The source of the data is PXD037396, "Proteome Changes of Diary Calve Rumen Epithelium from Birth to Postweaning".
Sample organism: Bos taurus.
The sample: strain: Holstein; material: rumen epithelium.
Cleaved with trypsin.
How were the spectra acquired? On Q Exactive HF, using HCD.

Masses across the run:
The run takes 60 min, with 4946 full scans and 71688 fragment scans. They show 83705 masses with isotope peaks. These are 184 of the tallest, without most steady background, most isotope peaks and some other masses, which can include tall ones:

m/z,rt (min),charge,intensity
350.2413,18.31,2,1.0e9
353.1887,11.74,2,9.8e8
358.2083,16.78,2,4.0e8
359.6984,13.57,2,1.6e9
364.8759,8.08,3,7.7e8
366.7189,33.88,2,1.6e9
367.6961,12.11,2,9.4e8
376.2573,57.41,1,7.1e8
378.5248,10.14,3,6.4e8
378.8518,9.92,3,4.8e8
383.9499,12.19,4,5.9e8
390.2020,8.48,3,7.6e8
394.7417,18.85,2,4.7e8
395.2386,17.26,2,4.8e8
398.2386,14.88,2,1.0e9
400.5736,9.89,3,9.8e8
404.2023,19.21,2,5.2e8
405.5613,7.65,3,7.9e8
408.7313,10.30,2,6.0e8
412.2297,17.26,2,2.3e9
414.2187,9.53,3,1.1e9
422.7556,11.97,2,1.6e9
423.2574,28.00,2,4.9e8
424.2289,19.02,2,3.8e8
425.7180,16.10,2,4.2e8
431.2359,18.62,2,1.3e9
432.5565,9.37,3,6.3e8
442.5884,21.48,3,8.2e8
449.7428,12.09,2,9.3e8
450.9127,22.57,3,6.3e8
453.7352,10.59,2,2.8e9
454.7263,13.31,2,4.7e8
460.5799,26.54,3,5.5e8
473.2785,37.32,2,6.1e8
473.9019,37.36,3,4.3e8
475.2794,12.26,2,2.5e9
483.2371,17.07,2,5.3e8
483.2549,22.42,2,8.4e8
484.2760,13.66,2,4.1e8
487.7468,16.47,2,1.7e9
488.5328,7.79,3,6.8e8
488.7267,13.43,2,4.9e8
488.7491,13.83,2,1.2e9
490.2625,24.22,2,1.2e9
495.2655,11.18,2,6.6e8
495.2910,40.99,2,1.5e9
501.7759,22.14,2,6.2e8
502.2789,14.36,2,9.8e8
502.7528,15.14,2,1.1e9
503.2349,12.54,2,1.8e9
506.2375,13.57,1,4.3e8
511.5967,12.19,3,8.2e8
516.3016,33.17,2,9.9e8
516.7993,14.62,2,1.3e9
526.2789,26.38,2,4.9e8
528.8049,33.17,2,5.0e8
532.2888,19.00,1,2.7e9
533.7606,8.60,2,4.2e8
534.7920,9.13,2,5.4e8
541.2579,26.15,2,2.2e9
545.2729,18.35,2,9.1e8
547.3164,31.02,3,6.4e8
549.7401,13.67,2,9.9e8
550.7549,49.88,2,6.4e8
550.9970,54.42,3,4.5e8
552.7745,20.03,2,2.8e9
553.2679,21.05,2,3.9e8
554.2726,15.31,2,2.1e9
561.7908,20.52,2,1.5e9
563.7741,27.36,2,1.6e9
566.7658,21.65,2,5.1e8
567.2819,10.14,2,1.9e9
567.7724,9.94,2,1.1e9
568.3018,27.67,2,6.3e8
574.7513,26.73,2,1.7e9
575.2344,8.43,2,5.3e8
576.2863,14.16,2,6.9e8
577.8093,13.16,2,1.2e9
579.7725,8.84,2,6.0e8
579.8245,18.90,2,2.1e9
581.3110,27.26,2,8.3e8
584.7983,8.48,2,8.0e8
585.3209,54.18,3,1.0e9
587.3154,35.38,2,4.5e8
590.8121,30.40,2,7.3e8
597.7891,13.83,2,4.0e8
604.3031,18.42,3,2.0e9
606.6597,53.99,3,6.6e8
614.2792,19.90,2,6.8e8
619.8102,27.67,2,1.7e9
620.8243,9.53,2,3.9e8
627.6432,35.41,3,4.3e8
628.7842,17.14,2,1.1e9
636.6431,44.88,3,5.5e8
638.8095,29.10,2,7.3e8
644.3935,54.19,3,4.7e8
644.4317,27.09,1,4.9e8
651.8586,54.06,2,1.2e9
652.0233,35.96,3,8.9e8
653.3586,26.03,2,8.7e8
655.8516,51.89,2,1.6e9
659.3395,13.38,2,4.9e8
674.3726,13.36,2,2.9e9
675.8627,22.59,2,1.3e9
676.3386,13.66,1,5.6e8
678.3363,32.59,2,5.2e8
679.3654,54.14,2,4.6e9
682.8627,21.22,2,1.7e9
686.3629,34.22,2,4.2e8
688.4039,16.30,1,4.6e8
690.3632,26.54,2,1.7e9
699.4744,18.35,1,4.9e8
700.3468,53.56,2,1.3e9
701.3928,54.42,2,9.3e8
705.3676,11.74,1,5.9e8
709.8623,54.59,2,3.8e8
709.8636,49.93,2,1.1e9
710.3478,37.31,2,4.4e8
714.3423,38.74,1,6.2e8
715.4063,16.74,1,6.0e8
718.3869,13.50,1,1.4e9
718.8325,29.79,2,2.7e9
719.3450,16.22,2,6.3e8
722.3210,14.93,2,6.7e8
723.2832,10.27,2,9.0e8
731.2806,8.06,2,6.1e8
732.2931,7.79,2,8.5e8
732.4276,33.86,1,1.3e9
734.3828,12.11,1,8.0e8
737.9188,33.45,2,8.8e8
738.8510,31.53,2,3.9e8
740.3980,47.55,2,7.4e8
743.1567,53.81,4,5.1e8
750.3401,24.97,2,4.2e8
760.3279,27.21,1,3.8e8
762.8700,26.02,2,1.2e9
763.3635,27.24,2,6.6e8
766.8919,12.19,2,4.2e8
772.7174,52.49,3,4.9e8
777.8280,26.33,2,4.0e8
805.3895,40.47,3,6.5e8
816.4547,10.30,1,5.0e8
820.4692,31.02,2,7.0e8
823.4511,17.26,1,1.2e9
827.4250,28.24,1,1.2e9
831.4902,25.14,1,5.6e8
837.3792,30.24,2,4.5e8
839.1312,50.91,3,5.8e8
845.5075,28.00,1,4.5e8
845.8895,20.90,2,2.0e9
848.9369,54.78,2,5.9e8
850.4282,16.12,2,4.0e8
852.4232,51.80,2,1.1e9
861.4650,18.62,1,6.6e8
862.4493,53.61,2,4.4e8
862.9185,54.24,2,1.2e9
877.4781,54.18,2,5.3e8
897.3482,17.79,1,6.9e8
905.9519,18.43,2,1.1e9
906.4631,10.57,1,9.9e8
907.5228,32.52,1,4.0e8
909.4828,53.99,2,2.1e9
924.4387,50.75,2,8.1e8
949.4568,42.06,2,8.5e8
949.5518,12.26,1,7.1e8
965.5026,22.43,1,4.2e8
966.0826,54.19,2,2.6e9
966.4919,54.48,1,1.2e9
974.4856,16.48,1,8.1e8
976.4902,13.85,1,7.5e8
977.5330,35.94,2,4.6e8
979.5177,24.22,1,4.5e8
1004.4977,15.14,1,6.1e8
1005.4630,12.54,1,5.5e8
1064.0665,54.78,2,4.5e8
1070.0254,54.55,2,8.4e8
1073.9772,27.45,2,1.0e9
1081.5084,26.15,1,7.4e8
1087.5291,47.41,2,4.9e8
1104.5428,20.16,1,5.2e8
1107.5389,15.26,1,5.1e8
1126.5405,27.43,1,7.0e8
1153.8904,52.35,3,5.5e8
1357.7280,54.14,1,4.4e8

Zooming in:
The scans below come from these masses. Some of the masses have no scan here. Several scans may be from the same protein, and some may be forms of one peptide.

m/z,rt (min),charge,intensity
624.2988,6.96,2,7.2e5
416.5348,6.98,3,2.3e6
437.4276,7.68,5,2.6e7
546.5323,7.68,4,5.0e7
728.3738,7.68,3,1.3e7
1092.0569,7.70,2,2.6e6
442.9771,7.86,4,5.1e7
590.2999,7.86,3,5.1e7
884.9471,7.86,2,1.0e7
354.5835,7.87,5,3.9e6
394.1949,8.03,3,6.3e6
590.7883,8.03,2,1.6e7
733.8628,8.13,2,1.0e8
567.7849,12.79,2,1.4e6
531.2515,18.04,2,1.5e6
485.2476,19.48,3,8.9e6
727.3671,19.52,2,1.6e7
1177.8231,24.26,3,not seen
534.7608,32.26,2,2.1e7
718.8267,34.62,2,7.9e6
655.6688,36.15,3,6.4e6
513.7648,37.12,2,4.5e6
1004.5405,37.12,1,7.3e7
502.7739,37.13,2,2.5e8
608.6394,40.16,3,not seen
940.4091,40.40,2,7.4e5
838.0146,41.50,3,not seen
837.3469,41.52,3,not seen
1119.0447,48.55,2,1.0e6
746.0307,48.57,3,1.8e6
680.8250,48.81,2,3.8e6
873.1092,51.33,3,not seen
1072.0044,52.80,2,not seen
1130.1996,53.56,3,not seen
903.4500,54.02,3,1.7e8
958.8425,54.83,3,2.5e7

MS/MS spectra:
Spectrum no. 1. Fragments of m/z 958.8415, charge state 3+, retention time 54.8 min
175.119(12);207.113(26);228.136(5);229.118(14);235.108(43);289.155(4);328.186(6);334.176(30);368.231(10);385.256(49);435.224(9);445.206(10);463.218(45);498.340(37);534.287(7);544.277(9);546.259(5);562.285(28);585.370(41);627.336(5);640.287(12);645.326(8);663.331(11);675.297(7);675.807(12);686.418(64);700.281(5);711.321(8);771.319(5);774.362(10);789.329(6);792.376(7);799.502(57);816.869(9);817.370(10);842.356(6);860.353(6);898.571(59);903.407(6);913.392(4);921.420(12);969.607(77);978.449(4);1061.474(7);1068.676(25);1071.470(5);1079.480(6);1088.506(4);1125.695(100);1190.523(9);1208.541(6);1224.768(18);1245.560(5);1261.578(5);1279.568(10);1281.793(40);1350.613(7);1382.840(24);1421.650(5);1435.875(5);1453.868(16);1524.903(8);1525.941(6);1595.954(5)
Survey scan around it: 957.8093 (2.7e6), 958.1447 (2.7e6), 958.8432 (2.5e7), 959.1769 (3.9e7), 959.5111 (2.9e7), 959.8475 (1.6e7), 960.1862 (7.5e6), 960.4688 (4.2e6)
Top candidate: SFVEVTEEGTEAAAATGVGVAVITSLPIR
Estimated probability: 0.50
Lower-ranked matches: SFVEVTEEGTEAAAATGVGVAVLTSLPIR (confidence 0.50)
The sequence fits with Ile and with Leu.
Annotation, assuming the first: 1125.70 (y11); 969.61 (y9); 686.42 (y6); 898.57 (y8); 799.50 (y7); 385.26 (y3); 463.22 (b4); 235.11 (b2); 585.37 (y5); 1281.79 (y13); 498.34 (y4); 334.18 (b3); 562.29 (b5); 207.11 (a2); 1068.68 (y10); 1382.84 (y14); 1224.77 (y12); 1453.87 (y15); 229.12 (internal-VE); 175.12 (y1); 921.42 (b8); 663.33 (b6); 368.23 (y3-NH3); 445.21 (b4-H2O); 774.36 (b7-H2O); 1279.57 (b12); 544.28 (b5-H2O); 1190.52 (b11-H2O); 435.22 (a4); 1524.90 (y16); 645.33 (b6-H2O); 1350.61 (b13); 792.38 (b7); 1061.47 (b10-H2O); 1079.48 (b10); 903.41 (b8-H2O); 1208.54 (b11); 328.19 (internal-VEV); 228.14 (internal-GVA); 1421.65 (b14); 1435.88 (y15-H2O); 1595.95 (y17); 978.45 (b9)

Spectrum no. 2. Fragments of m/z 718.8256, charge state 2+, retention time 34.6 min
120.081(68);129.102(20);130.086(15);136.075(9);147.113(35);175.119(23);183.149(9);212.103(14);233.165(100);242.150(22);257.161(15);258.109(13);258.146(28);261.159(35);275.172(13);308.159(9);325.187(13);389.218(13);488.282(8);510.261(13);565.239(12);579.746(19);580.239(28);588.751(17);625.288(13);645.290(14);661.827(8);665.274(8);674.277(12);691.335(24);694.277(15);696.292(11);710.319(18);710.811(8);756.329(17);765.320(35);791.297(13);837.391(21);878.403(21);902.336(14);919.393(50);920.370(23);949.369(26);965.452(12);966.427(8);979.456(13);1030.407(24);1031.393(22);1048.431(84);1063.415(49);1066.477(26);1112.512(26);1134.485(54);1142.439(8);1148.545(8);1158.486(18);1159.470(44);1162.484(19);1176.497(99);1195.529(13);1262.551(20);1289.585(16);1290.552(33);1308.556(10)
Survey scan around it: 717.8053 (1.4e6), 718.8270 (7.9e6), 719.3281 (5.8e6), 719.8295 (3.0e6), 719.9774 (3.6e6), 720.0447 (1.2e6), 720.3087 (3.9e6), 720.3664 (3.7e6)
Top candidate: FLQEYMDNVQK + a sodium ion in place of a proton (+21.982 Da) (site open)
Estimated probability: 0.90
Lower-ranked matches: n/a
Annotation: 233.17 (a2); 1176.50 (y9); 1048.43 (y8); 120.08 (imm F); 1134.49 (a9); 919.39 (y7); 1063.42 (b8); 1159.47 (y9-NH3); 261.16 (b2); 147.11 (y1); 1290.55 (b10); 258.15 (y2-NH3); 580.24 (y9-NH3++); 949.37 (b7); 242.15 (internal-LQ); 1262.55 (a10); 129.10 (y1-H2O); 1162.48 (b9); 579.75 (y9-H2O++); 1158.49 (y9-H2O); 710.32 (p-NH3++); 588.75 (y9++); 756.33 (y6); 1289.59 (y10); 257.16 (y2-H2O); 130.09 (y1-NH3); 645.29 (y10++); 389.22 (b3); 258.11 (internal-QE); 625.29 (y5); 275.17 (y2); 136.08 (imm Y); 488.28 (y4)

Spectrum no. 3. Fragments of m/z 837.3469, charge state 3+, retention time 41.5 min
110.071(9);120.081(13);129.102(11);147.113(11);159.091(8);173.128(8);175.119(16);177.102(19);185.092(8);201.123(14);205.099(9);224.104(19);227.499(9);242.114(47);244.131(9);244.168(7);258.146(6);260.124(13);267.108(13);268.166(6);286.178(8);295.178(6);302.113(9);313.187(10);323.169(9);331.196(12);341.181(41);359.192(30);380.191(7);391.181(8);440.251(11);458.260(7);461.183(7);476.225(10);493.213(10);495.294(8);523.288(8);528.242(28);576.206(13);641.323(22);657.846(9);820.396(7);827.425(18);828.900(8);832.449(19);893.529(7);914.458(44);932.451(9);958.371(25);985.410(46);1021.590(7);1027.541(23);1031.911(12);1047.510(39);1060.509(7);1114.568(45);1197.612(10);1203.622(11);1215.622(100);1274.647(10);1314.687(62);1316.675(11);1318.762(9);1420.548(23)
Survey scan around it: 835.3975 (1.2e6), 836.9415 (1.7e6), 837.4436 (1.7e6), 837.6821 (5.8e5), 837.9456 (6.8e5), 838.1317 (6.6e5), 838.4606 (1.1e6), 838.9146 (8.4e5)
Top candidate: GFSGVFPTC[+57.0215]HPC[+57.0215]HAC[+57.0215]FGDWDR
Estimated probability: 0.90
Lower-ranked matches: n/a
Annotation: 958.37 (y15++); 1420.55 (y11); 177.10 (a2); 175.12 (y1); 120.08 (imm F); 1031.91 (y16++); 476.23 (y3); 110.07 (imm H); 205.10 (b2); 159.09 (imm W)
Looks chimeric with: GTTVVTSLSSVLHDEK (2+, m/z 836.94): 147.11 (y1); 260.12 (b3); 359.19 (b4); 391.18 (y3); 458.26 (b5); 528.24 (y4); 641.32 (y5); 827.43 (y7); 914.46 (y8); 1027.54 (y9); 1114.57 (y10); 1215.62 (y11); 1314.69 (y12)

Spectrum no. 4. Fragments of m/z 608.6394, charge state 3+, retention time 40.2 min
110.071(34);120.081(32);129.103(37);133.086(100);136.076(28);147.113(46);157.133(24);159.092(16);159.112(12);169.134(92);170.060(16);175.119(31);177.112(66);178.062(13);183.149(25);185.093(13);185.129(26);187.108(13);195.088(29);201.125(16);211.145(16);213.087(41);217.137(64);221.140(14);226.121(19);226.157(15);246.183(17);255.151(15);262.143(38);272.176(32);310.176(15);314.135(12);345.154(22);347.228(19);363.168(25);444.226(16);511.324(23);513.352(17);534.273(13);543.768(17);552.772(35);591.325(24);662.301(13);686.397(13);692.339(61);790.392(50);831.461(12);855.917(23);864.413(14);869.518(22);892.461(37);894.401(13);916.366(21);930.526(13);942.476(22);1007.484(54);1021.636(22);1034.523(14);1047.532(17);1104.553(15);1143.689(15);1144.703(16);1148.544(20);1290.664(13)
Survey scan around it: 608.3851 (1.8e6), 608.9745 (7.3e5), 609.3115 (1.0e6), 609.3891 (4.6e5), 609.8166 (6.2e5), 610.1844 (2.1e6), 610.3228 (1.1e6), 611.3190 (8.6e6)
Top candidate: LMGYRPLVTMDDAVDK
Estimated probability: 0.90
Lower-ranked matches: n/a
Annotation: 217.14 (a2); 790.39 (y14++); 147.11 (y1); 262.14 (y2); 129.10 (y1-H2O); 136.08 (imm Y); 855.92 (y15++); 894.40 (y8); 662.30 (y6); 930.53 (b8); 831.46 (b7)
Looks chimeric with: LPDTVSAIMDR (2+, m/z 609.31): 175.12 (y1); 211.15 (b2); 534.27 (y4); 692.34 (y6); 892.46 (y8); 1007.48 (y9)

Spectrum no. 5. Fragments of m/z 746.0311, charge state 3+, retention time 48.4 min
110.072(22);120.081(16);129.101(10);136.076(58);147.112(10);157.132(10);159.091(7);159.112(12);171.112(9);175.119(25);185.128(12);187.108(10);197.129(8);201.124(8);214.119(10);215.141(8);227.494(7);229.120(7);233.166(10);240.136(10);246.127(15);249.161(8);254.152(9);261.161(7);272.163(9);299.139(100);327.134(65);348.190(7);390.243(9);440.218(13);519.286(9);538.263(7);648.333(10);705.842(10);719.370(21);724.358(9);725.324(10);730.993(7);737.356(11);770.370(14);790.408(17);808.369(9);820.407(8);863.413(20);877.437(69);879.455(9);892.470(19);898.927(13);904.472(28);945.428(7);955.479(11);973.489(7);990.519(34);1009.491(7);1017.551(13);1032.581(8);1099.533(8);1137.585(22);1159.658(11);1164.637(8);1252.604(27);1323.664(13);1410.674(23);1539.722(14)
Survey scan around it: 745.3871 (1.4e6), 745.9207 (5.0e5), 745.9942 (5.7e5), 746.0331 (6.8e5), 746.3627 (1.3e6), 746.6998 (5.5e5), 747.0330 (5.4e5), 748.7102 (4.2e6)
Top candidate: YYLASVESADFISAAEESRK
Estimated probability: 0.99
Lower-ranked matches: n/a
Annotation: 299.14 (a2); 877.44 (y8); 327.13 (b2); 136.08 (imm Y); 990.52 (y9); 1252.60 (y11); 1410.67 (y13); 1137.59 (y10); 719.37 (y6); 863.41 (y16++); 790.41 (y7); 120.08 (imm F); 770.37 (y14++); 1539.72 (y14); 898.93 (y17++); 440.22 (b3); 1323.66 (y12); 185.13 (internal-LA); 159.11 (internal-SV-CO); 955.48 (y18++); 129.10 (y1-H2O); 147.11 (y1); 648.33 (y5); 705.84 (y13++); 233.17 (internal-FI-CO); 187.11 (internal-SV); 157.13 (internal-LA-CO); 519.29 (y4); 390.24 (y3); 201.12 (internal-IS); 348.19 (internal-YLA); 261.16 (internal-FI); 973.49 (y9-NH3)

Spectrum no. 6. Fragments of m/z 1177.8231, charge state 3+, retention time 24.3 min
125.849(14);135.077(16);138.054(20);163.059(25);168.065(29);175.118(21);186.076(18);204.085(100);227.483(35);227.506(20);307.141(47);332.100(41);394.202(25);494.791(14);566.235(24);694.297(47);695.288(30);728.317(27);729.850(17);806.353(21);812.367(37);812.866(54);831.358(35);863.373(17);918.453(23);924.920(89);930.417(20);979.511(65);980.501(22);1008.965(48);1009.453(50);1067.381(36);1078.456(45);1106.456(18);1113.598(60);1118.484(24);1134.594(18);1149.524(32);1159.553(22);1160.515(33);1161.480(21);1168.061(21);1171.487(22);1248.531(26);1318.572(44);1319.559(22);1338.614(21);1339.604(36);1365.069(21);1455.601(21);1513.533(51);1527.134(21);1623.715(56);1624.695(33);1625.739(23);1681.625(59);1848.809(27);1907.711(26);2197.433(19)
Top candidate: GNC[+57.0215]FC[+57.0215]YGHASQC[+57.0215]APAPGAPAHAEGMVHGAC[+57.0215]VC[+57.0215]K with an M+2 precursor
Estimated probability: 0.90
Lower-ranked matches: n/a
Annotation: 924.92 (y18++); 1681.63 (b15); 1623.72 (y15); 812.87 (y15++ isotope); 1513.53 (b13); 1008.97 (y20++); 307.14 (y2); 694.30 (y6); 1318.57 (y12); 332.10 (b3); 812.37 (y15++); 1067.38 (b9); 831.36 (y7); 1848.81 (y18); 728.32 (y13++); 566.24 (y4); 1118.48 (y10); 1171.49 (p-NH3+++); 1455.60 (y13); 930.42 (y8); 1106.46 (b21++)

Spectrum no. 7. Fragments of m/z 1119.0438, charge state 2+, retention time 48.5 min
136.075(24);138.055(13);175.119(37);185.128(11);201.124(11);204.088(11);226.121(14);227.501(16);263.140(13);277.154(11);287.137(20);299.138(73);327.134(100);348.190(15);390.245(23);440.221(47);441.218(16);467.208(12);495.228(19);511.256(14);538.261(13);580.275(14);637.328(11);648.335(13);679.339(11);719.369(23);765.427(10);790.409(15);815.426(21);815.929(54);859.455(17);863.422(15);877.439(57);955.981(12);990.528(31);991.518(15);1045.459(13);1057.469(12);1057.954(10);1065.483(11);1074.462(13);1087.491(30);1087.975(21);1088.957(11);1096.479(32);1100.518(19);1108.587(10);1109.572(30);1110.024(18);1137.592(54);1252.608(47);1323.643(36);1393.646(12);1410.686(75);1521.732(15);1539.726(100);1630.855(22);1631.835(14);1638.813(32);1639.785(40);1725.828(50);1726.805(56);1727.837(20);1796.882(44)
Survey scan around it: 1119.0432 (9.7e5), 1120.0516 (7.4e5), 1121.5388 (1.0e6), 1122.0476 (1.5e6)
Top candidate: YYLASVESADFISAAEESRK with an M+1 precursor
Estimated probability: 0.99
Lower-ranked matches: n/a
Annotation: 1539.73 (y14); 327.13 (b2); 1410.69 (y13); 299.14 (a2); 877.44 (y8); 1137.59 (y10); 1725.83 (y16); 1252.61 (y11); 440.22 (b3); 1796.88 (y17); 1323.64 (y12); 1638.81 (y15); 990.53 (y9); 136.08 (imm Y); 390.25 (y3); 719.37 (y6); 1110.02 (p-NH3++); 863.42 (y16++); 790.41 (y7); 1521.73 (y14-H2O); 348.19 (internal-YLA); 580.28 (b5-H2O); 511.26 (b4); 648.34 (y5); 1393.65 (y13-NH3); 201.12 (internal-IS); 185.13 (internal-LA); 679.34 (b6-H2O); 277.15 (internal-YL)

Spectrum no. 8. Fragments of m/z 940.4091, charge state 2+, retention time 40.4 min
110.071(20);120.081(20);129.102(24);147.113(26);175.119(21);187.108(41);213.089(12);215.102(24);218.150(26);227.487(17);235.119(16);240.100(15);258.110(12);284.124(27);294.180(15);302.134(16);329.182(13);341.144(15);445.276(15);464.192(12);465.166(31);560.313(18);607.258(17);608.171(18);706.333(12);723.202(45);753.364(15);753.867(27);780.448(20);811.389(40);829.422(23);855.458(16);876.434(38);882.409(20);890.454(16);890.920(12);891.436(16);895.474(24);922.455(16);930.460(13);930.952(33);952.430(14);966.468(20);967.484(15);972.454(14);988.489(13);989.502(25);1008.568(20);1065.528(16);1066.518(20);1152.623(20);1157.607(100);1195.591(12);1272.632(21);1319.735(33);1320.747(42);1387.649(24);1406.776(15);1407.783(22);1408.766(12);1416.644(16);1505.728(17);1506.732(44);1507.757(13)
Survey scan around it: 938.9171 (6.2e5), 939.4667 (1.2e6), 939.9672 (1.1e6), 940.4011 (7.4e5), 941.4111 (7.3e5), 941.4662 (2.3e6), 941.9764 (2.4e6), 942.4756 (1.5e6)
Top candidate: C[+39.9949]DPHDDPALGLVSGQC[+57.0215]R
Estimated probability: 0.75
Lower-ranked matches: n/a
Annotation: 1157.61 (y11); 723.20 (b6); 811.39 (y15++); 876.43 (y8); 284.12 (internal-DPA); 1387.65 (y13); 175.12 (y1); 1272.63 (y12); 110.07 (imm H); 608.17 (b5); 607.26 (y5); 706.33 (y6)

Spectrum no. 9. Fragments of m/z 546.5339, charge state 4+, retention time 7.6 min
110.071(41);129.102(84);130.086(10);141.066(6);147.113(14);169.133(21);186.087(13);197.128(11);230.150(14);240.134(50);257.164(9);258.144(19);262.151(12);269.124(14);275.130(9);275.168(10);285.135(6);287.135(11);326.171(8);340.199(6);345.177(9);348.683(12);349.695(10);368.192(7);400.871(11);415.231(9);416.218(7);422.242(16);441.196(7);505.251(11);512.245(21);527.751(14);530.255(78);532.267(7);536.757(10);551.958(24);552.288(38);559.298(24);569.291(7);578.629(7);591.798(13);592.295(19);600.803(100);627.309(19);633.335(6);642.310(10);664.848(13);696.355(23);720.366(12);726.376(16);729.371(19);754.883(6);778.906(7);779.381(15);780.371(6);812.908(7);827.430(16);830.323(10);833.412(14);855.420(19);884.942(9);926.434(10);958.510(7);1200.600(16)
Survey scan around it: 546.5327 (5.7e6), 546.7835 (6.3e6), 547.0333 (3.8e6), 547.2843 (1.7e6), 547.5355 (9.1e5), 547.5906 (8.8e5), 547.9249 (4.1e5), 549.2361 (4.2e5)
Top candidate: GGATKDPVEKPGNVHHHFQK
Estimated probability: 0.99
Lower-ranked matches: n/a
Annotation: 600.80 (y10++); 129.10 (y1-H2O); 530.26 (b6); 110.07 (imm H); 552.29 (y14+++ isotope); 551.96 (y14+++); 559.30 (y4); 696.36 (y5); 169.13 (internal-PV-CO); 512.25 (b6-H2O); 258.14 (y2-NH3); 729.37 (y12++); 592.30 (y10-NH3++); 855.42 (b9); 627.31 (b7); 422.24 (y3); 827.43 (y14++); 1200.60 (y10); 726.38 (b8); 269.12 (b4-H2O); 230.15 (internal-TK); 147.11 (y1); 833.41 (y6); 664.85 (y11++); 186.09 (b3); 720.37 (y12-H2O++); 348.68 (y5++); 287.14 (b4); 197.13 (internal-PV); 400.87 (y10+++); 505.25 (internal-PGNVH); 130.09 (y1-NH3); 275.17 (y2); 642.31 (internal-PGNVHH); 415.23 (b5); 345.18 (internal-TKD); 884.94 (y15++); 326.17 (internal-PVE); 812.91 (b16++); 368.19 (internal-PGNV); 569.29 (b12++); 778.91 (y13++); 441.20 (internal-DPVE); 532.27 (b11-NH3++); 285.14 (internal-HF)

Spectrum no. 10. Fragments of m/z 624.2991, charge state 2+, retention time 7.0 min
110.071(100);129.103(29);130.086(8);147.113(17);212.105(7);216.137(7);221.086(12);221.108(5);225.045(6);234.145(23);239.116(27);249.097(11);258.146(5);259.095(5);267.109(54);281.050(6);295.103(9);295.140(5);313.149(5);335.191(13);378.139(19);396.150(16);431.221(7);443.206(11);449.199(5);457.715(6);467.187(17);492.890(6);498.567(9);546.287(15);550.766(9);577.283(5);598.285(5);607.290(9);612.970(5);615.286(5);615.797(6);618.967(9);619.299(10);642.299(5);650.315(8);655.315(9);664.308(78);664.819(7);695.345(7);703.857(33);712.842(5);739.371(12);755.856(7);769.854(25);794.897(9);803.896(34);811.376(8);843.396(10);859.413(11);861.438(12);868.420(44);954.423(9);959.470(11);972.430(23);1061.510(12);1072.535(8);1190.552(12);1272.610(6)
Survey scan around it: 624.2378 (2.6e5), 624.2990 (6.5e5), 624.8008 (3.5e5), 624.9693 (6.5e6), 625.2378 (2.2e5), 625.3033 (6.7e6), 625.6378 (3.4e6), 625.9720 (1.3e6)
Top candidate: FKEEHTAEEK
Estimated probability: 0.99
Lower-ranked matches: n/a
Annotation: 110.07 (imm H); 129.10 (y1-H2O); 378.14 (internal-EEH-H2O); 147.11 (y1); 396.15 (internal-EEH); 843.40 (b7); 954.42 (b8-H2O); 550.77 (y9++); 130.09 (y1-NH3); 577.28 (y5); 258.15 (y2-H2O); 615.29 (p-H2O++)

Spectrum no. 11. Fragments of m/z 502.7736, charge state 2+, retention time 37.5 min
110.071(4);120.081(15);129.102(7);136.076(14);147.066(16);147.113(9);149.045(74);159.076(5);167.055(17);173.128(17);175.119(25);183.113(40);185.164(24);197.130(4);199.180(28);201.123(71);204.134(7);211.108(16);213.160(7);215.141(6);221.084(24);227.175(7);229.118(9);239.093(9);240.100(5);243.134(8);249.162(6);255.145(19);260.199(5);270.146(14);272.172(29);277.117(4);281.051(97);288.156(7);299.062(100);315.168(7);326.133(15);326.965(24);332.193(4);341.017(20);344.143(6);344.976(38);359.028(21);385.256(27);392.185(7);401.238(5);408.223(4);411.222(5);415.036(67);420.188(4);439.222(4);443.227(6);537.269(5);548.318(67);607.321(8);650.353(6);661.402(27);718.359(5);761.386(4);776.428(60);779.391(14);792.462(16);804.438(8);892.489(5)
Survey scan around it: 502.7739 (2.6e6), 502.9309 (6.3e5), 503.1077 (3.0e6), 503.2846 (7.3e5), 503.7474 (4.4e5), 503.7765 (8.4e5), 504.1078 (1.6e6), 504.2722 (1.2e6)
Top candidate: EVDLYLPR
Estimated probability: 0.99
Lower-ranked matches: n/a
Annotation: 201.12 (a2); 548.32 (y4); 776.43 (y6); 272.17 (y2); 385.26 (y3); 661.40 (y5); 175.12 (y1); 255.15 (y2-NH3); 211.11 (b2-H2O); 326.13 (b3-H2O); 136.08 (imm Y); 229.12 (b2); 344.14 (b3); 439.22 (b4-H2O)

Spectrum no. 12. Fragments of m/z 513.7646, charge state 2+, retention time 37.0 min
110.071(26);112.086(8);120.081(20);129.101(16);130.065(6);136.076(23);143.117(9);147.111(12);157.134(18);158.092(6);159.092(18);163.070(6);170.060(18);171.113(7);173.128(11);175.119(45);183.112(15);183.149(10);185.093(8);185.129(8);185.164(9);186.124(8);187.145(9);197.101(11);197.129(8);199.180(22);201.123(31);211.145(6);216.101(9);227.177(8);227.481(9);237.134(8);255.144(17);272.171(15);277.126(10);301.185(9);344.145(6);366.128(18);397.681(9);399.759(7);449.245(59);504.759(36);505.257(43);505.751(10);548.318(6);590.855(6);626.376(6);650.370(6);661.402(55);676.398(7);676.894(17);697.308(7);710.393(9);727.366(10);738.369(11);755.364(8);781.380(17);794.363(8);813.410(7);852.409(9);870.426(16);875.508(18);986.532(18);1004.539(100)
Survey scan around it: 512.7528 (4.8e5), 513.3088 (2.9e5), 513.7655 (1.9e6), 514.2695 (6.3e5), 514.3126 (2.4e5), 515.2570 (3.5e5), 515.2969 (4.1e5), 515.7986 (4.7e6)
Relative to scan 11, this peptide measures about 21.98 Da heavier. The peaks in common include that scan's y1, y2, y4 and y5. Shifted by that mass: that scan's b3 to 366.13.
Top candidate: EVDLYLPR with a sodium ion in place of a proton (+21.982 Da) (unlocalised)
Estimated probability: 0.90
Lower-ranked matches: n/a
Annotation: 661.40 (y5); 175.12 (y1); 505.26 (p-NH3++); 504.76 (p-H2O++); 136.08 (imm Y); 366.13 (b3); 255.14 (y2-NH3); 272.17 (y2); 727.37 (a6); 852.41 (b7); 112.09 (imm R-NH3); 755.36 (b6); 548.32 (y4); 158.09 (y1-NH3)

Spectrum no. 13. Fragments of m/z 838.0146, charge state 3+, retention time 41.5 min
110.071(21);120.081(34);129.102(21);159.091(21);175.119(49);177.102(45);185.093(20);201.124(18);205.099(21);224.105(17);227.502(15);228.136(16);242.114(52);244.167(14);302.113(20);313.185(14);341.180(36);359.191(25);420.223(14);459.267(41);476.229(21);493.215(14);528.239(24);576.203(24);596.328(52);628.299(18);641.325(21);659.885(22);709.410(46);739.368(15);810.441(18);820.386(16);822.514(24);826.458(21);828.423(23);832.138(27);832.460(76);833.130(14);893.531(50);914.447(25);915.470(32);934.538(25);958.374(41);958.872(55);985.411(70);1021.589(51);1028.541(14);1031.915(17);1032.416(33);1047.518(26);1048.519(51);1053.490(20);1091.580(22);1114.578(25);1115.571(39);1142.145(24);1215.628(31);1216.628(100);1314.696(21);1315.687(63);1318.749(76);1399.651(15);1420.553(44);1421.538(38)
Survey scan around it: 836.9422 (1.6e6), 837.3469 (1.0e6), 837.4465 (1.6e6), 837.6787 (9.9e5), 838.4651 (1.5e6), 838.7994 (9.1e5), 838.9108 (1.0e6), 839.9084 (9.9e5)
Top candidate: GFSGVFPTC[+57.0215]HPC[+57.0215]HAC[+57.0215]FGDWDR with an M+2 precursor
Estimated probability: 0.80
Lower-ranked matches: n/a
Annotation: 958.87 (y15++ isotope); 175.12 (y1); 177.10 (a2); 1420.55 (y11); 958.37 (y15++); 120.08 (imm F); 1032.42 (y16++ isotope); 476.23 (y3); 159.09 (imm W); 205.10 (b2); 110.07 (imm H); 1031.92 (y16++)

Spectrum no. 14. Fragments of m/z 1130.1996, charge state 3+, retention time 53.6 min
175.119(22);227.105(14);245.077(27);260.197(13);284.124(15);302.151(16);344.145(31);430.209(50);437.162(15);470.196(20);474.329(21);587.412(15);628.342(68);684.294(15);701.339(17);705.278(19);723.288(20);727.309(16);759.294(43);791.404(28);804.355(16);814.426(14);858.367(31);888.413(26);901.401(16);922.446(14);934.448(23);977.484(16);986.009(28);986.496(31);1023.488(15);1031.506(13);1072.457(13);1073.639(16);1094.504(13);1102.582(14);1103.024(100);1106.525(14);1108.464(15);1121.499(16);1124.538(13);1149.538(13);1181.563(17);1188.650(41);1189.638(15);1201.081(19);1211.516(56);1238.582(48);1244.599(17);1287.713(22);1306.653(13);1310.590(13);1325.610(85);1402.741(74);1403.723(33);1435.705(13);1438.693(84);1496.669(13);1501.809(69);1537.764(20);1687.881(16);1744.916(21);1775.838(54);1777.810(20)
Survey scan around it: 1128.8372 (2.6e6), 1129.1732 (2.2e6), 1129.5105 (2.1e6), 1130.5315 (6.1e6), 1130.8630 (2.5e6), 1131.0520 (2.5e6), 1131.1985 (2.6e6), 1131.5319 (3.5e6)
Top candidate: EDVLGC[+57.0215]NLSPVPGFQPQDESLEYLC[+57.0215]HAVSK
Estimated probability: 0.90
Lower-ranked matches: n/a
Annotation: 1103.02 (y19++); 1775.84 (y15); 430.21 (internal-PGFQ); 344.15 (b3); 245.08 (b2); 888.41 (y15++); 1201.08 (y21++); 1244.60 (y22++); 701.34 (y6); 901.40 (b8); 302.15 (internal-PGF); 977.48 (y8); 1106.53 (y9); 814.43 (y7); 1435.71 (y12); 1124.54 (p-NH3+++); 1306.65 (y11); 1094.50 (y19-NH3++)
Looks chimeric with: SSDPEGWVDVDENSGVITILK (2+, m/z 1130.55): 260.20 (y2); 474.33 (y4); 587.41 (y5); 759.29 (b7); 858.37 (b8); 1072.46 (b10); 1188.65 (y11); 1287.71 (y12); 1402.74 (y13); 1501.81 (y14); 1687.88 (y15); 1744.92 (y16)

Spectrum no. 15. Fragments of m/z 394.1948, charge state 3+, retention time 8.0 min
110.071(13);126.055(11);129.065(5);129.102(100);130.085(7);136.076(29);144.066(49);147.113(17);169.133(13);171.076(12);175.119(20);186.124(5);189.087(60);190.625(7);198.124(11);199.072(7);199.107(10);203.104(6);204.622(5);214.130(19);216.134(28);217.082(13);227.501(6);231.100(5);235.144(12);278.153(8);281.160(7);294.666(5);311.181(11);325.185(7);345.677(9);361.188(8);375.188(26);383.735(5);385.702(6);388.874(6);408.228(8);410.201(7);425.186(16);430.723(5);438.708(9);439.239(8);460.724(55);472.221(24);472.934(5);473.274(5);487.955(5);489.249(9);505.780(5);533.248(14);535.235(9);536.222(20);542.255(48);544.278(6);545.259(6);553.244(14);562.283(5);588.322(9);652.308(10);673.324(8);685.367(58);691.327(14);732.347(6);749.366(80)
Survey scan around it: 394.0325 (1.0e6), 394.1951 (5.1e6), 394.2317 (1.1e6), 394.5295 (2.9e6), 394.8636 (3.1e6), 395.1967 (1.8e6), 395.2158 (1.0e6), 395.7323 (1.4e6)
Top candidate: DTSKPVQM[+15.9949]MK
Estimated probability: 0.85
Lower-ranked matches: DTSKPVQMM[+15.9949]K (confidence 0.10)
Positional isomers that this scan does not fully resolve.
Annotation, assuming the first: 129.10 (y1-H2O); 749.37 (y6); 189.09 (a2); 685.37 (y6-CH4SO); 375.19 (y6++); 472.22 (internal-PVQM[+15.9949]); 536.22 (y4-NH3); 147.11 (y1); 425.19 (y3); 553.24 (y4); 217.08 (b2); 652.31 (y5); 489.25 (y4-CH4SO); 535.24 (y4-H2O); 361.19 (y3-CH4SO); 439.24 (y7++); 278.15 (y2); 325.19 (internal-PVQ); 130.09 (y1-NH3); 199.07 (b2-H2O); 732.35 (y6-NH3); 430.72 (y7-NH3++)

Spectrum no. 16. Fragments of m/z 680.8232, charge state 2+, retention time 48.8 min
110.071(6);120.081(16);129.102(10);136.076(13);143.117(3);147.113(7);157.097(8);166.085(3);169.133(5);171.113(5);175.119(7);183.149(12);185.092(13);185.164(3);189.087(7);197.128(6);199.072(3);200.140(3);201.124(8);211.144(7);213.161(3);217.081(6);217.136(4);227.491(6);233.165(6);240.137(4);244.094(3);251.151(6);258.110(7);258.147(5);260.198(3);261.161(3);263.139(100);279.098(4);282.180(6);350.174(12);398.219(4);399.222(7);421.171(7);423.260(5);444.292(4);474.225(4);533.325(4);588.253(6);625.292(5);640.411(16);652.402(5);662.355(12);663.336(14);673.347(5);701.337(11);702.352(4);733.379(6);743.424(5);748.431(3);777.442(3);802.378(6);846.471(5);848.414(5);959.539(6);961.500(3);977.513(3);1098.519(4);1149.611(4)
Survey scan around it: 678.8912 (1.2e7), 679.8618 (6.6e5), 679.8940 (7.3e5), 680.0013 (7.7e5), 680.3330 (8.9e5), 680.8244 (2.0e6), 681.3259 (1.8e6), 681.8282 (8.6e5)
Top candidate: SEKENIFYSPF
Estimated probability: 0.99
Lower-ranked matches: n/a
Annotation: 263.14 (y2); 120.08 (imm F); 136.08 (imm Y); 350.17 (y3); 701.34 (b6); 189.09 (a2); 217.08 (b2); 588.25 (b5); 848.41 (b7); 673.35 (a6); 474.23 (b4); 1098.52 (b9); 199.07 (b2-H2O); 166.09 (y1)

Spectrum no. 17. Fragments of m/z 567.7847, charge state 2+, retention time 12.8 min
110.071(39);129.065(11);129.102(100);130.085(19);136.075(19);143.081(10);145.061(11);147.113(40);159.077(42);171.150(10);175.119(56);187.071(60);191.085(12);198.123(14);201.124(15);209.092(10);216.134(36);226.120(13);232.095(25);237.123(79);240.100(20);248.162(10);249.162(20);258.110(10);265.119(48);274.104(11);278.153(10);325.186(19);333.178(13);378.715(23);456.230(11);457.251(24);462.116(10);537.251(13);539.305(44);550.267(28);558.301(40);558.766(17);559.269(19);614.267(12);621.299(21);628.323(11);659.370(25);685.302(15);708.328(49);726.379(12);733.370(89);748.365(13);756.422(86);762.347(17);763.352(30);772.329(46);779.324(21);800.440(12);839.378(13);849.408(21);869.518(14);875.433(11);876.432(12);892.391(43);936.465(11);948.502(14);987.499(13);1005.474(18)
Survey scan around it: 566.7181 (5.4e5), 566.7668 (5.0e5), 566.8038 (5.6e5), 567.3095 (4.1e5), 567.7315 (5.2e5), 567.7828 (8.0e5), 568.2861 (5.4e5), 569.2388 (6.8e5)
Top candidate: DASKPVQMMK
Estimated probability: 0.99
Lower-ranked matches: n/a
Annotation: 129.10 (y1-H2O); 733.37 (y6); 187.07 (b2); 159.08 (a2); 147.11 (y1); 559.27 (p-NH3++); 325.19 (internal-PVQ); 130.09 (y1-NH3); 948.50 (y8); 537.25 (y4); 726.38 (b7); 456.23 (internal-PVQM); 274.10 (b3); 278.15 (y2)

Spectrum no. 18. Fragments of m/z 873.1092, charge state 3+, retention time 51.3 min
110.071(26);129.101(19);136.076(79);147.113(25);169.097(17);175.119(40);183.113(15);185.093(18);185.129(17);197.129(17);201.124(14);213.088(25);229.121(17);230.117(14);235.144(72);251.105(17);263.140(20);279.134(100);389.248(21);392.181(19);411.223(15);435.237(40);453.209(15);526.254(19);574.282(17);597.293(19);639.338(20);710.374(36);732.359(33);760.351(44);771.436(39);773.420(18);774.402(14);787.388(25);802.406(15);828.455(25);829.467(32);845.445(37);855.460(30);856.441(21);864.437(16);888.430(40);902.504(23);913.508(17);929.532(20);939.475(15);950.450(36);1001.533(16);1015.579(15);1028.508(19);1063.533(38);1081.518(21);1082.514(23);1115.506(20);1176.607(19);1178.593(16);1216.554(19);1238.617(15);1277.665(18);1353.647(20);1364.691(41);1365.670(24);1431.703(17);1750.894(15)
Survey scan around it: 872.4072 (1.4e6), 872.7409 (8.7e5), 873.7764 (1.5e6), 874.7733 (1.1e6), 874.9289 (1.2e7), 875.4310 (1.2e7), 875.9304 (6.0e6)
Top candidate: YVSGYGLQSGQLSTLLYNTHPYR
Estimated probability: 0.90
Lower-ranked matches: n/a
Annotation: 136.08 (imm Y); 235.14 (a2); 1364.69 (y11); 175.12 (y1); 435.24 (y3); 1063.53 (y8); 950.45 (y7); 110.07 (imm H); 787.39 (y6); 639.34 (y10++); 263.14 (b2); 1176.61 (y9); 1277.67 (y10); 939.48 (y16++)

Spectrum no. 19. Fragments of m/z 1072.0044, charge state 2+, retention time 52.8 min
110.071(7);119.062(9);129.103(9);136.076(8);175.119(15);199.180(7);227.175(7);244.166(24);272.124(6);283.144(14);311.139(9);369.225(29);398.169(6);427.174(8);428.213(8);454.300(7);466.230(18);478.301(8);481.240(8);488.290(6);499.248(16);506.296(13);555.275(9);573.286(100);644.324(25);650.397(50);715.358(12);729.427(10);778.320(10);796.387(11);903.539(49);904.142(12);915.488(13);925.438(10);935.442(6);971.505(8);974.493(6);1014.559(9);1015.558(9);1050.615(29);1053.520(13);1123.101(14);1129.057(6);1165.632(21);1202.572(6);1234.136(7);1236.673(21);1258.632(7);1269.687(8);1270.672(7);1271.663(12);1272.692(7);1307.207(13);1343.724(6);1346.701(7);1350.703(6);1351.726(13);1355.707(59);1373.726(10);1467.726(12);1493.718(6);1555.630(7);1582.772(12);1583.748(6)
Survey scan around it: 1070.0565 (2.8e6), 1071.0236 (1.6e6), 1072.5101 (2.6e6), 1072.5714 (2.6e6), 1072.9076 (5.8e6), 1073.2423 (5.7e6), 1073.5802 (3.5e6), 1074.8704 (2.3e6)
Top candidate: YFSYDC[+57.0215]AADFPGVPLAPPR
Estimated probability: 0.99
Lower-ranked matches: n/a
Annotation: 650.40 (y6); 903.54 (y9); 1050.62 (y10); 369.23 (y3); 1236.67 (y12); 1165.63 (y11); 175.12 (y1); 283.14 (a2); 1582.77 (y15); 1467.73 (y14); 311.14 (b2); 136.08 (imm Y); 398.17 (b3)

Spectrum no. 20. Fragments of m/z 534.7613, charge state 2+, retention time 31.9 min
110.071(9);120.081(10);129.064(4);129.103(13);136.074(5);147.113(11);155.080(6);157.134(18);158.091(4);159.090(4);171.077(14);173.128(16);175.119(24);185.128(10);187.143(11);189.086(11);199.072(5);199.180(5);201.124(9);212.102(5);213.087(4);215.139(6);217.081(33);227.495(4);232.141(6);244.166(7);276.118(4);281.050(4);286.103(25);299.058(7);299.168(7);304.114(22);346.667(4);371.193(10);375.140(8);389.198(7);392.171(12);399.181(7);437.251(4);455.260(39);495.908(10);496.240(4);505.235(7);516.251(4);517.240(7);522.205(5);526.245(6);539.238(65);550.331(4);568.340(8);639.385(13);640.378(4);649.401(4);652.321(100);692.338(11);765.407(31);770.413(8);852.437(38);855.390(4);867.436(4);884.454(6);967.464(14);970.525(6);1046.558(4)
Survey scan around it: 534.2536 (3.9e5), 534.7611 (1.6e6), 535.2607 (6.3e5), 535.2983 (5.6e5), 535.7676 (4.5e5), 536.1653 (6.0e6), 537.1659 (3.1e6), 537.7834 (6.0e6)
Top candidate: TN[+0.9840]SILFC[+57.0215]GR
Estimated probability: 0.99
Lower-ranked matches: n/a
Annotation: 652.32 (y5); 539.24 (y4); 852.44 (y7); 217.08 (b2); 765.41 (y6); 286.10 (b3-H2O); 175.12 (y1); 304.11 (b3); 173.13 (internal-SI-CO); 967.46 (y8); 392.17 (y3); 189.09 (a2); 120.08 (imm F); 201.12 (internal-SI); 375.14 (y3-NH3); 526.25 (p-NH3++); 232.14 (y2); 199.07 (b2-H2O); 158.09 (y1-NH3); 276.12 (a3)

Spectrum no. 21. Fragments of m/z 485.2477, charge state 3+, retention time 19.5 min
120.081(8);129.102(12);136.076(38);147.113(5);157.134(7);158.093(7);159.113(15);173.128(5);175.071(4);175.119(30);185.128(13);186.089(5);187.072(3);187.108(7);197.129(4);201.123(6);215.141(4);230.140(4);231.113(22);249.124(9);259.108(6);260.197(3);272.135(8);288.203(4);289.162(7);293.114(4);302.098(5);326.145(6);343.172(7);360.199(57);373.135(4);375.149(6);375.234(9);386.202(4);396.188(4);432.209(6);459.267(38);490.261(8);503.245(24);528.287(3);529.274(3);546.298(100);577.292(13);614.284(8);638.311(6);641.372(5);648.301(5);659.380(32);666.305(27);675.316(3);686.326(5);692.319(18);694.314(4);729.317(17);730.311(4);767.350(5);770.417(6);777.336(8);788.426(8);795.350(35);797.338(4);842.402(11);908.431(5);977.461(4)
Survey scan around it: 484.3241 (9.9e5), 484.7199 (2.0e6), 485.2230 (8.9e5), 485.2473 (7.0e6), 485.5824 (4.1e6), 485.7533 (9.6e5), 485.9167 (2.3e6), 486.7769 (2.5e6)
Top candidate: KSTDAYELSVANR
Estimated probability: 0.99
Lower-ranked matches: n/a
Annotation: 546.30 (y5); 360.20 (y3); 459.27 (y4); 136.08 (imm Y); 795.35 (b7); 659.38 (y6); 175.12 (y1); 666.31 (b6); 503.25 (b5); 159.11 (internal-SV-CO); 272.14 (y2-NH3); 788.43 (y7); 777.34 (b7-H2O); 343.17 (y3-NH3); 289.16 (y2); 187.11 (internal-SV); 158.09 (y1-NH3); 770.42 (y7-H2O); 432.21 (b4); 638.31 (a6); 201.12 (internal-LS); 375.15 (internal-STDA); 648.30 (b6-H2O); 908.43 (b8); 186.09 (internal-AN); 173.13 (internal-LS-CO); 641.37 (y6-H2O); 977.46 (b9-H2O); 293.11 (internal-YE); 230.14 (y4++); 386.20 (y7-NH3++); 187.07 (internal-DA); 529.27 (y5-NH3); 528.29 (y5-H2O)
Looks chimeric with: EFDSDSLR (2+, m/z 484.72): 288.20 (y2); 375.23 (y3); 490.26 (y4); 577.29 (y5); 692.32 (y6)

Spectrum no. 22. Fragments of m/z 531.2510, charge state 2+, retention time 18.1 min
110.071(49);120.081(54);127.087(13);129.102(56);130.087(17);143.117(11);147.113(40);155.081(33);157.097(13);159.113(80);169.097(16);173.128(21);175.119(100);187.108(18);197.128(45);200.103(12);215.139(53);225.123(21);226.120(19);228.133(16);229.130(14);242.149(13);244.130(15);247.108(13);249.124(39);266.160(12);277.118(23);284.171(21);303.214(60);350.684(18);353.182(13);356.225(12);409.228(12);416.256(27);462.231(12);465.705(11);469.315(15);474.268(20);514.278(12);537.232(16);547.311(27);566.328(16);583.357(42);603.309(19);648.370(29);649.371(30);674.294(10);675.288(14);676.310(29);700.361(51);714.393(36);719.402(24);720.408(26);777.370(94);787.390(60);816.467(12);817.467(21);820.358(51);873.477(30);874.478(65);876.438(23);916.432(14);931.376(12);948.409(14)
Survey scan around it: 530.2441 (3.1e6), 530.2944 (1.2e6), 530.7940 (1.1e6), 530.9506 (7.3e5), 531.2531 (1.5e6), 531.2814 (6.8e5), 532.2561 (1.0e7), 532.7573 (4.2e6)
Top candidate: IQGDWTGER
Estimated probability: 0.90
Lower-ranked matches: n/a
Annotation: 175.12 (y1); 820.36 (y7); 225.12 (b2-NH3); 948.41 (y8); 242.15 (b2); 462.23 (y4); 465.71 (y8-H2O++)
Looks chimeric with: SVGPATSLTAR (2+, m/z 530.29): 187.11 (b2); 244.13 (b3); 648.37 (y6); 719.40 (y7); 873.48 (y9)

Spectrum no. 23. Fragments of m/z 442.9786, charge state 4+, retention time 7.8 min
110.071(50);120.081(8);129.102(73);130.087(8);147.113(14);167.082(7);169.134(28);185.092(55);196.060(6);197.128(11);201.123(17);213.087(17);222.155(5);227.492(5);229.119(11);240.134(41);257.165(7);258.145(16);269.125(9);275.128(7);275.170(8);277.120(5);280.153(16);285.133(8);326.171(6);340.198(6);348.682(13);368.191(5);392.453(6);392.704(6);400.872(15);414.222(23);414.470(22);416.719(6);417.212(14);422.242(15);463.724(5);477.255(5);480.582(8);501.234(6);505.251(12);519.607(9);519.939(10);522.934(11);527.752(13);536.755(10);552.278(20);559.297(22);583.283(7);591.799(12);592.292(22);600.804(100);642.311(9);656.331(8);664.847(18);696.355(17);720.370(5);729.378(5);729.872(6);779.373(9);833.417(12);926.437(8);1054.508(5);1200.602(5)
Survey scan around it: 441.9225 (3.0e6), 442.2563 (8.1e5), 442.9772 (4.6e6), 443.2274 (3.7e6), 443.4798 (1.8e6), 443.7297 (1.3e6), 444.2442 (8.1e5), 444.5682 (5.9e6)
Relative to scan 9, this peptide measures about 414.22 Da lighter. Shared peaks include scan 9's y5, y5++, y6, y10, y10++, y10+++, y11++ and y12++. Moved by the same mass: that scan's b7 to 213.09 (b2 here).
Top candidate: DPVEKPGNVHHHFQK
Estimated probability: 0.99
Lower-ranked matches: n/a
Annotation: 600.80 (y10++); 129.10 (y1-H2O); 185.09 (a2); 110.07 (imm H); 169.13 (internal-PV-CO); 414.22 (y14++++); 559.30 (y4); 592.29 (y10-NH3++); 414.47 (y14++++ isotope); 552.28 (y9++); 664.85 (y11++); 201.12 (internal-VE-CO); 696.36 (y5); 213.09 (b2); 258.15 (y2-NH3); 280.15 (y4++); 400.87 (y10+++); 422.24 (y3); 147.11 (y1); 417.21 (y6++); 348.68 (y5++); 505.25 (internal-PGNVH); 833.42 (y6); 197.13 (internal-PV); 229.12 (internal-VE); 519.94 (y13+++ isotope); 642.31 (internal-PGNVHH); 269.13 (internal-PGN); 519.61 (y13+++); 120.08 (imm F); 285.13 (internal-HF); 275.17 (y2); 130.09 (y1-NH3); 326.17 (internal-PVE); 1200.60 (y10); 729.38 (y12++); 720.37 (y12-H2O++); 368.19 (internal-PGNV)

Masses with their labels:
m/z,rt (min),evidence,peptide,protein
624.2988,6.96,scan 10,FKEEHTAEEK,Serpin domain-containing protein (F1MMS7)
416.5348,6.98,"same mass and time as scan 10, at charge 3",FKEEHTAEEK,Serpin domain-containing protein (F1MMS7)
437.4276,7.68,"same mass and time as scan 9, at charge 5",GGATKDPVEKPGNVHHHFQK,a variant or close relative of Serpin domain-containing protein (F1MMS7)
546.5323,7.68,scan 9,GGATKDPVEKPGNVHHHFQK,a variant or close relative of Serpin domain-containing protein (F1MMS7)
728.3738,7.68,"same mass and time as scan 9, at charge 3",GGATKDPVEKPGNVHHHFQK,a variant or close relative of Serpin domain-containing protein (F1MMS7)
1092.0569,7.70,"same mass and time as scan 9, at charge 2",GGATKDPVEKPGNVHHHFQK,a variant or close relative of Serpin domain-containing protein (F1MMS7)
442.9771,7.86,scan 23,DPVEKPGNVHHHFQK,a variant or close relative of Serpin domain-containing protein (F1MMS7)
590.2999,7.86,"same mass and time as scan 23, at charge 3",DPVEKPGNVHHHFQK,a variant or close relative of Serpin domain-containing protein (F1MMS7)
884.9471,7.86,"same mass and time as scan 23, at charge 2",DPVEKPGNVHHHFQK,a variant or close relative of Serpin domain-containing protein (F1MMS7)
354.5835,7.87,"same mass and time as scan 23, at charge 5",DPVEKPGNVHHHFQK,a variant or close relative of Serpin domain-containing protein (F1MMS7)
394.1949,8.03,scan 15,DTSKPVQM[+15.9949]MK (site uncertain),Serpin domain-containing protein (F1MMS7)
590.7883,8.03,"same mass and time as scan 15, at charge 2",DTSKPVQM[+15.9949]MK (site uncertain),Serpin domain-containing protein (F1MMS7)
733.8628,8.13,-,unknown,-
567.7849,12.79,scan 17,DASKPVQMMK,a variant or close relative of Serpin domain-containing protein (F1MMS7)
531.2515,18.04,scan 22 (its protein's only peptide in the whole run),IQGDWTGER,OCRL (rests on one peptide)
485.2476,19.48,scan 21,KSTDAYELSVANR,Serpin domain-containing protein (F1MMS7)
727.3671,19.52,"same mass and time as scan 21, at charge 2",KSTDAYELSVANR,Serpin domain-containing protein (F1MMS7)
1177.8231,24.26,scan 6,GNC[+57.0215]FC[+57.0215]YGHASQC[+57.0215]APAPGAPAHAEGMVHGAC[+57.0215]VC[+57.0215]K with an M+2 precursor,LAMB2
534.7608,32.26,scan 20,TN[+0.9840]SILFC[+57.0215]GR,Serpin domain-containing protein (F1MMS7)
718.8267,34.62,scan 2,"FLQEYMDNVQK, carrying a sodium ion in place of a proton (+21.982 Da) at an undetermined site",a variant or close relative of Serpin domain-containing protein (F1MMS7)
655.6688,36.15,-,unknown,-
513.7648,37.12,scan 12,"EVDLYLPR plus a sodium ion in place of a proton (+21.982 Da), site not determined",Serpin domain-containing protein (F1MMS7)
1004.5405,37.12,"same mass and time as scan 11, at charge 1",EVDLYLPR,Serpin domain-containing protein (F1MMS7)
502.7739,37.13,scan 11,EVDLYLPR,Serpin domain-containing protein (F1MMS7)
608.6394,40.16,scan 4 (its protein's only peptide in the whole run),LMGYRPLVTMDDAVDK,NSDHL (rests on one peptide)
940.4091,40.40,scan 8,C[+39.9949]DPHDDPALGLVSGQC[+57.0215]R (uncertain),"LAMB2, if the peptide is right"
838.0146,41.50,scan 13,GFSGVFPTC[+57.0215]HPC[+57.0215]HAC[+57.0215]FGDWDR with an M+2 precursor (uncertain),"LAMB2, if the peptide is right"
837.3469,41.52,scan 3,GFSGVFPTC[+57.0215]HPC[+57.0215]HAC[+57.0215]FGDWDR,LAMB2
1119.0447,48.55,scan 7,YYLASVESADFISAAEESRK with an M+1 precursor,a variant or close relative of Serpin domain-containing protein (F1MMS7)
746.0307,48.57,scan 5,YYLASVESADFISAAEESRK,a variant or close relative of Serpin domain-containing protein (F1MMS7)
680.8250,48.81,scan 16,SEKENIFYSPF,a variant or close relative of Serpin domain-containing protein (F1MMS7)
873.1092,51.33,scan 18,YVSGYGLQSGQLSTLLYNTHPYR,PIGT
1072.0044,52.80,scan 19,YFSYDC[+57.0215]AADFPGVPLAPPR,LAMB2
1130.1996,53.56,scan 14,EDVLGC[+57.0215]NLSPVPGFQPQDESLEYLC[+57.0215]HAVSK,Uncharacterized protein (F1MF76)
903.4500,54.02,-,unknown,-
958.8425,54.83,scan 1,SFVEVTEEGTEAAAATGVGVAVITSLPIR (I or L uncertain),a variant or close relative of Serpin domain-containing protein (F1MMS7)

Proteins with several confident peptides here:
- Scans 1, 2, 5, 7, 9, 10, 11, 12, 15, 16, 17, 20, 21 and 23: 12 peptides of Serpin domain-containing protein (LOC786410, F1MMS7) or of its close relatives.
- Scans 3, 6 and 19: 3 peptides of Laminin subunit beta-2 (LAMB2, E1BDK6). These scans cover residues 181-199, 285-317 and 1183-1203 of its 1802 residues. Scans 8 and 13 may belong here too.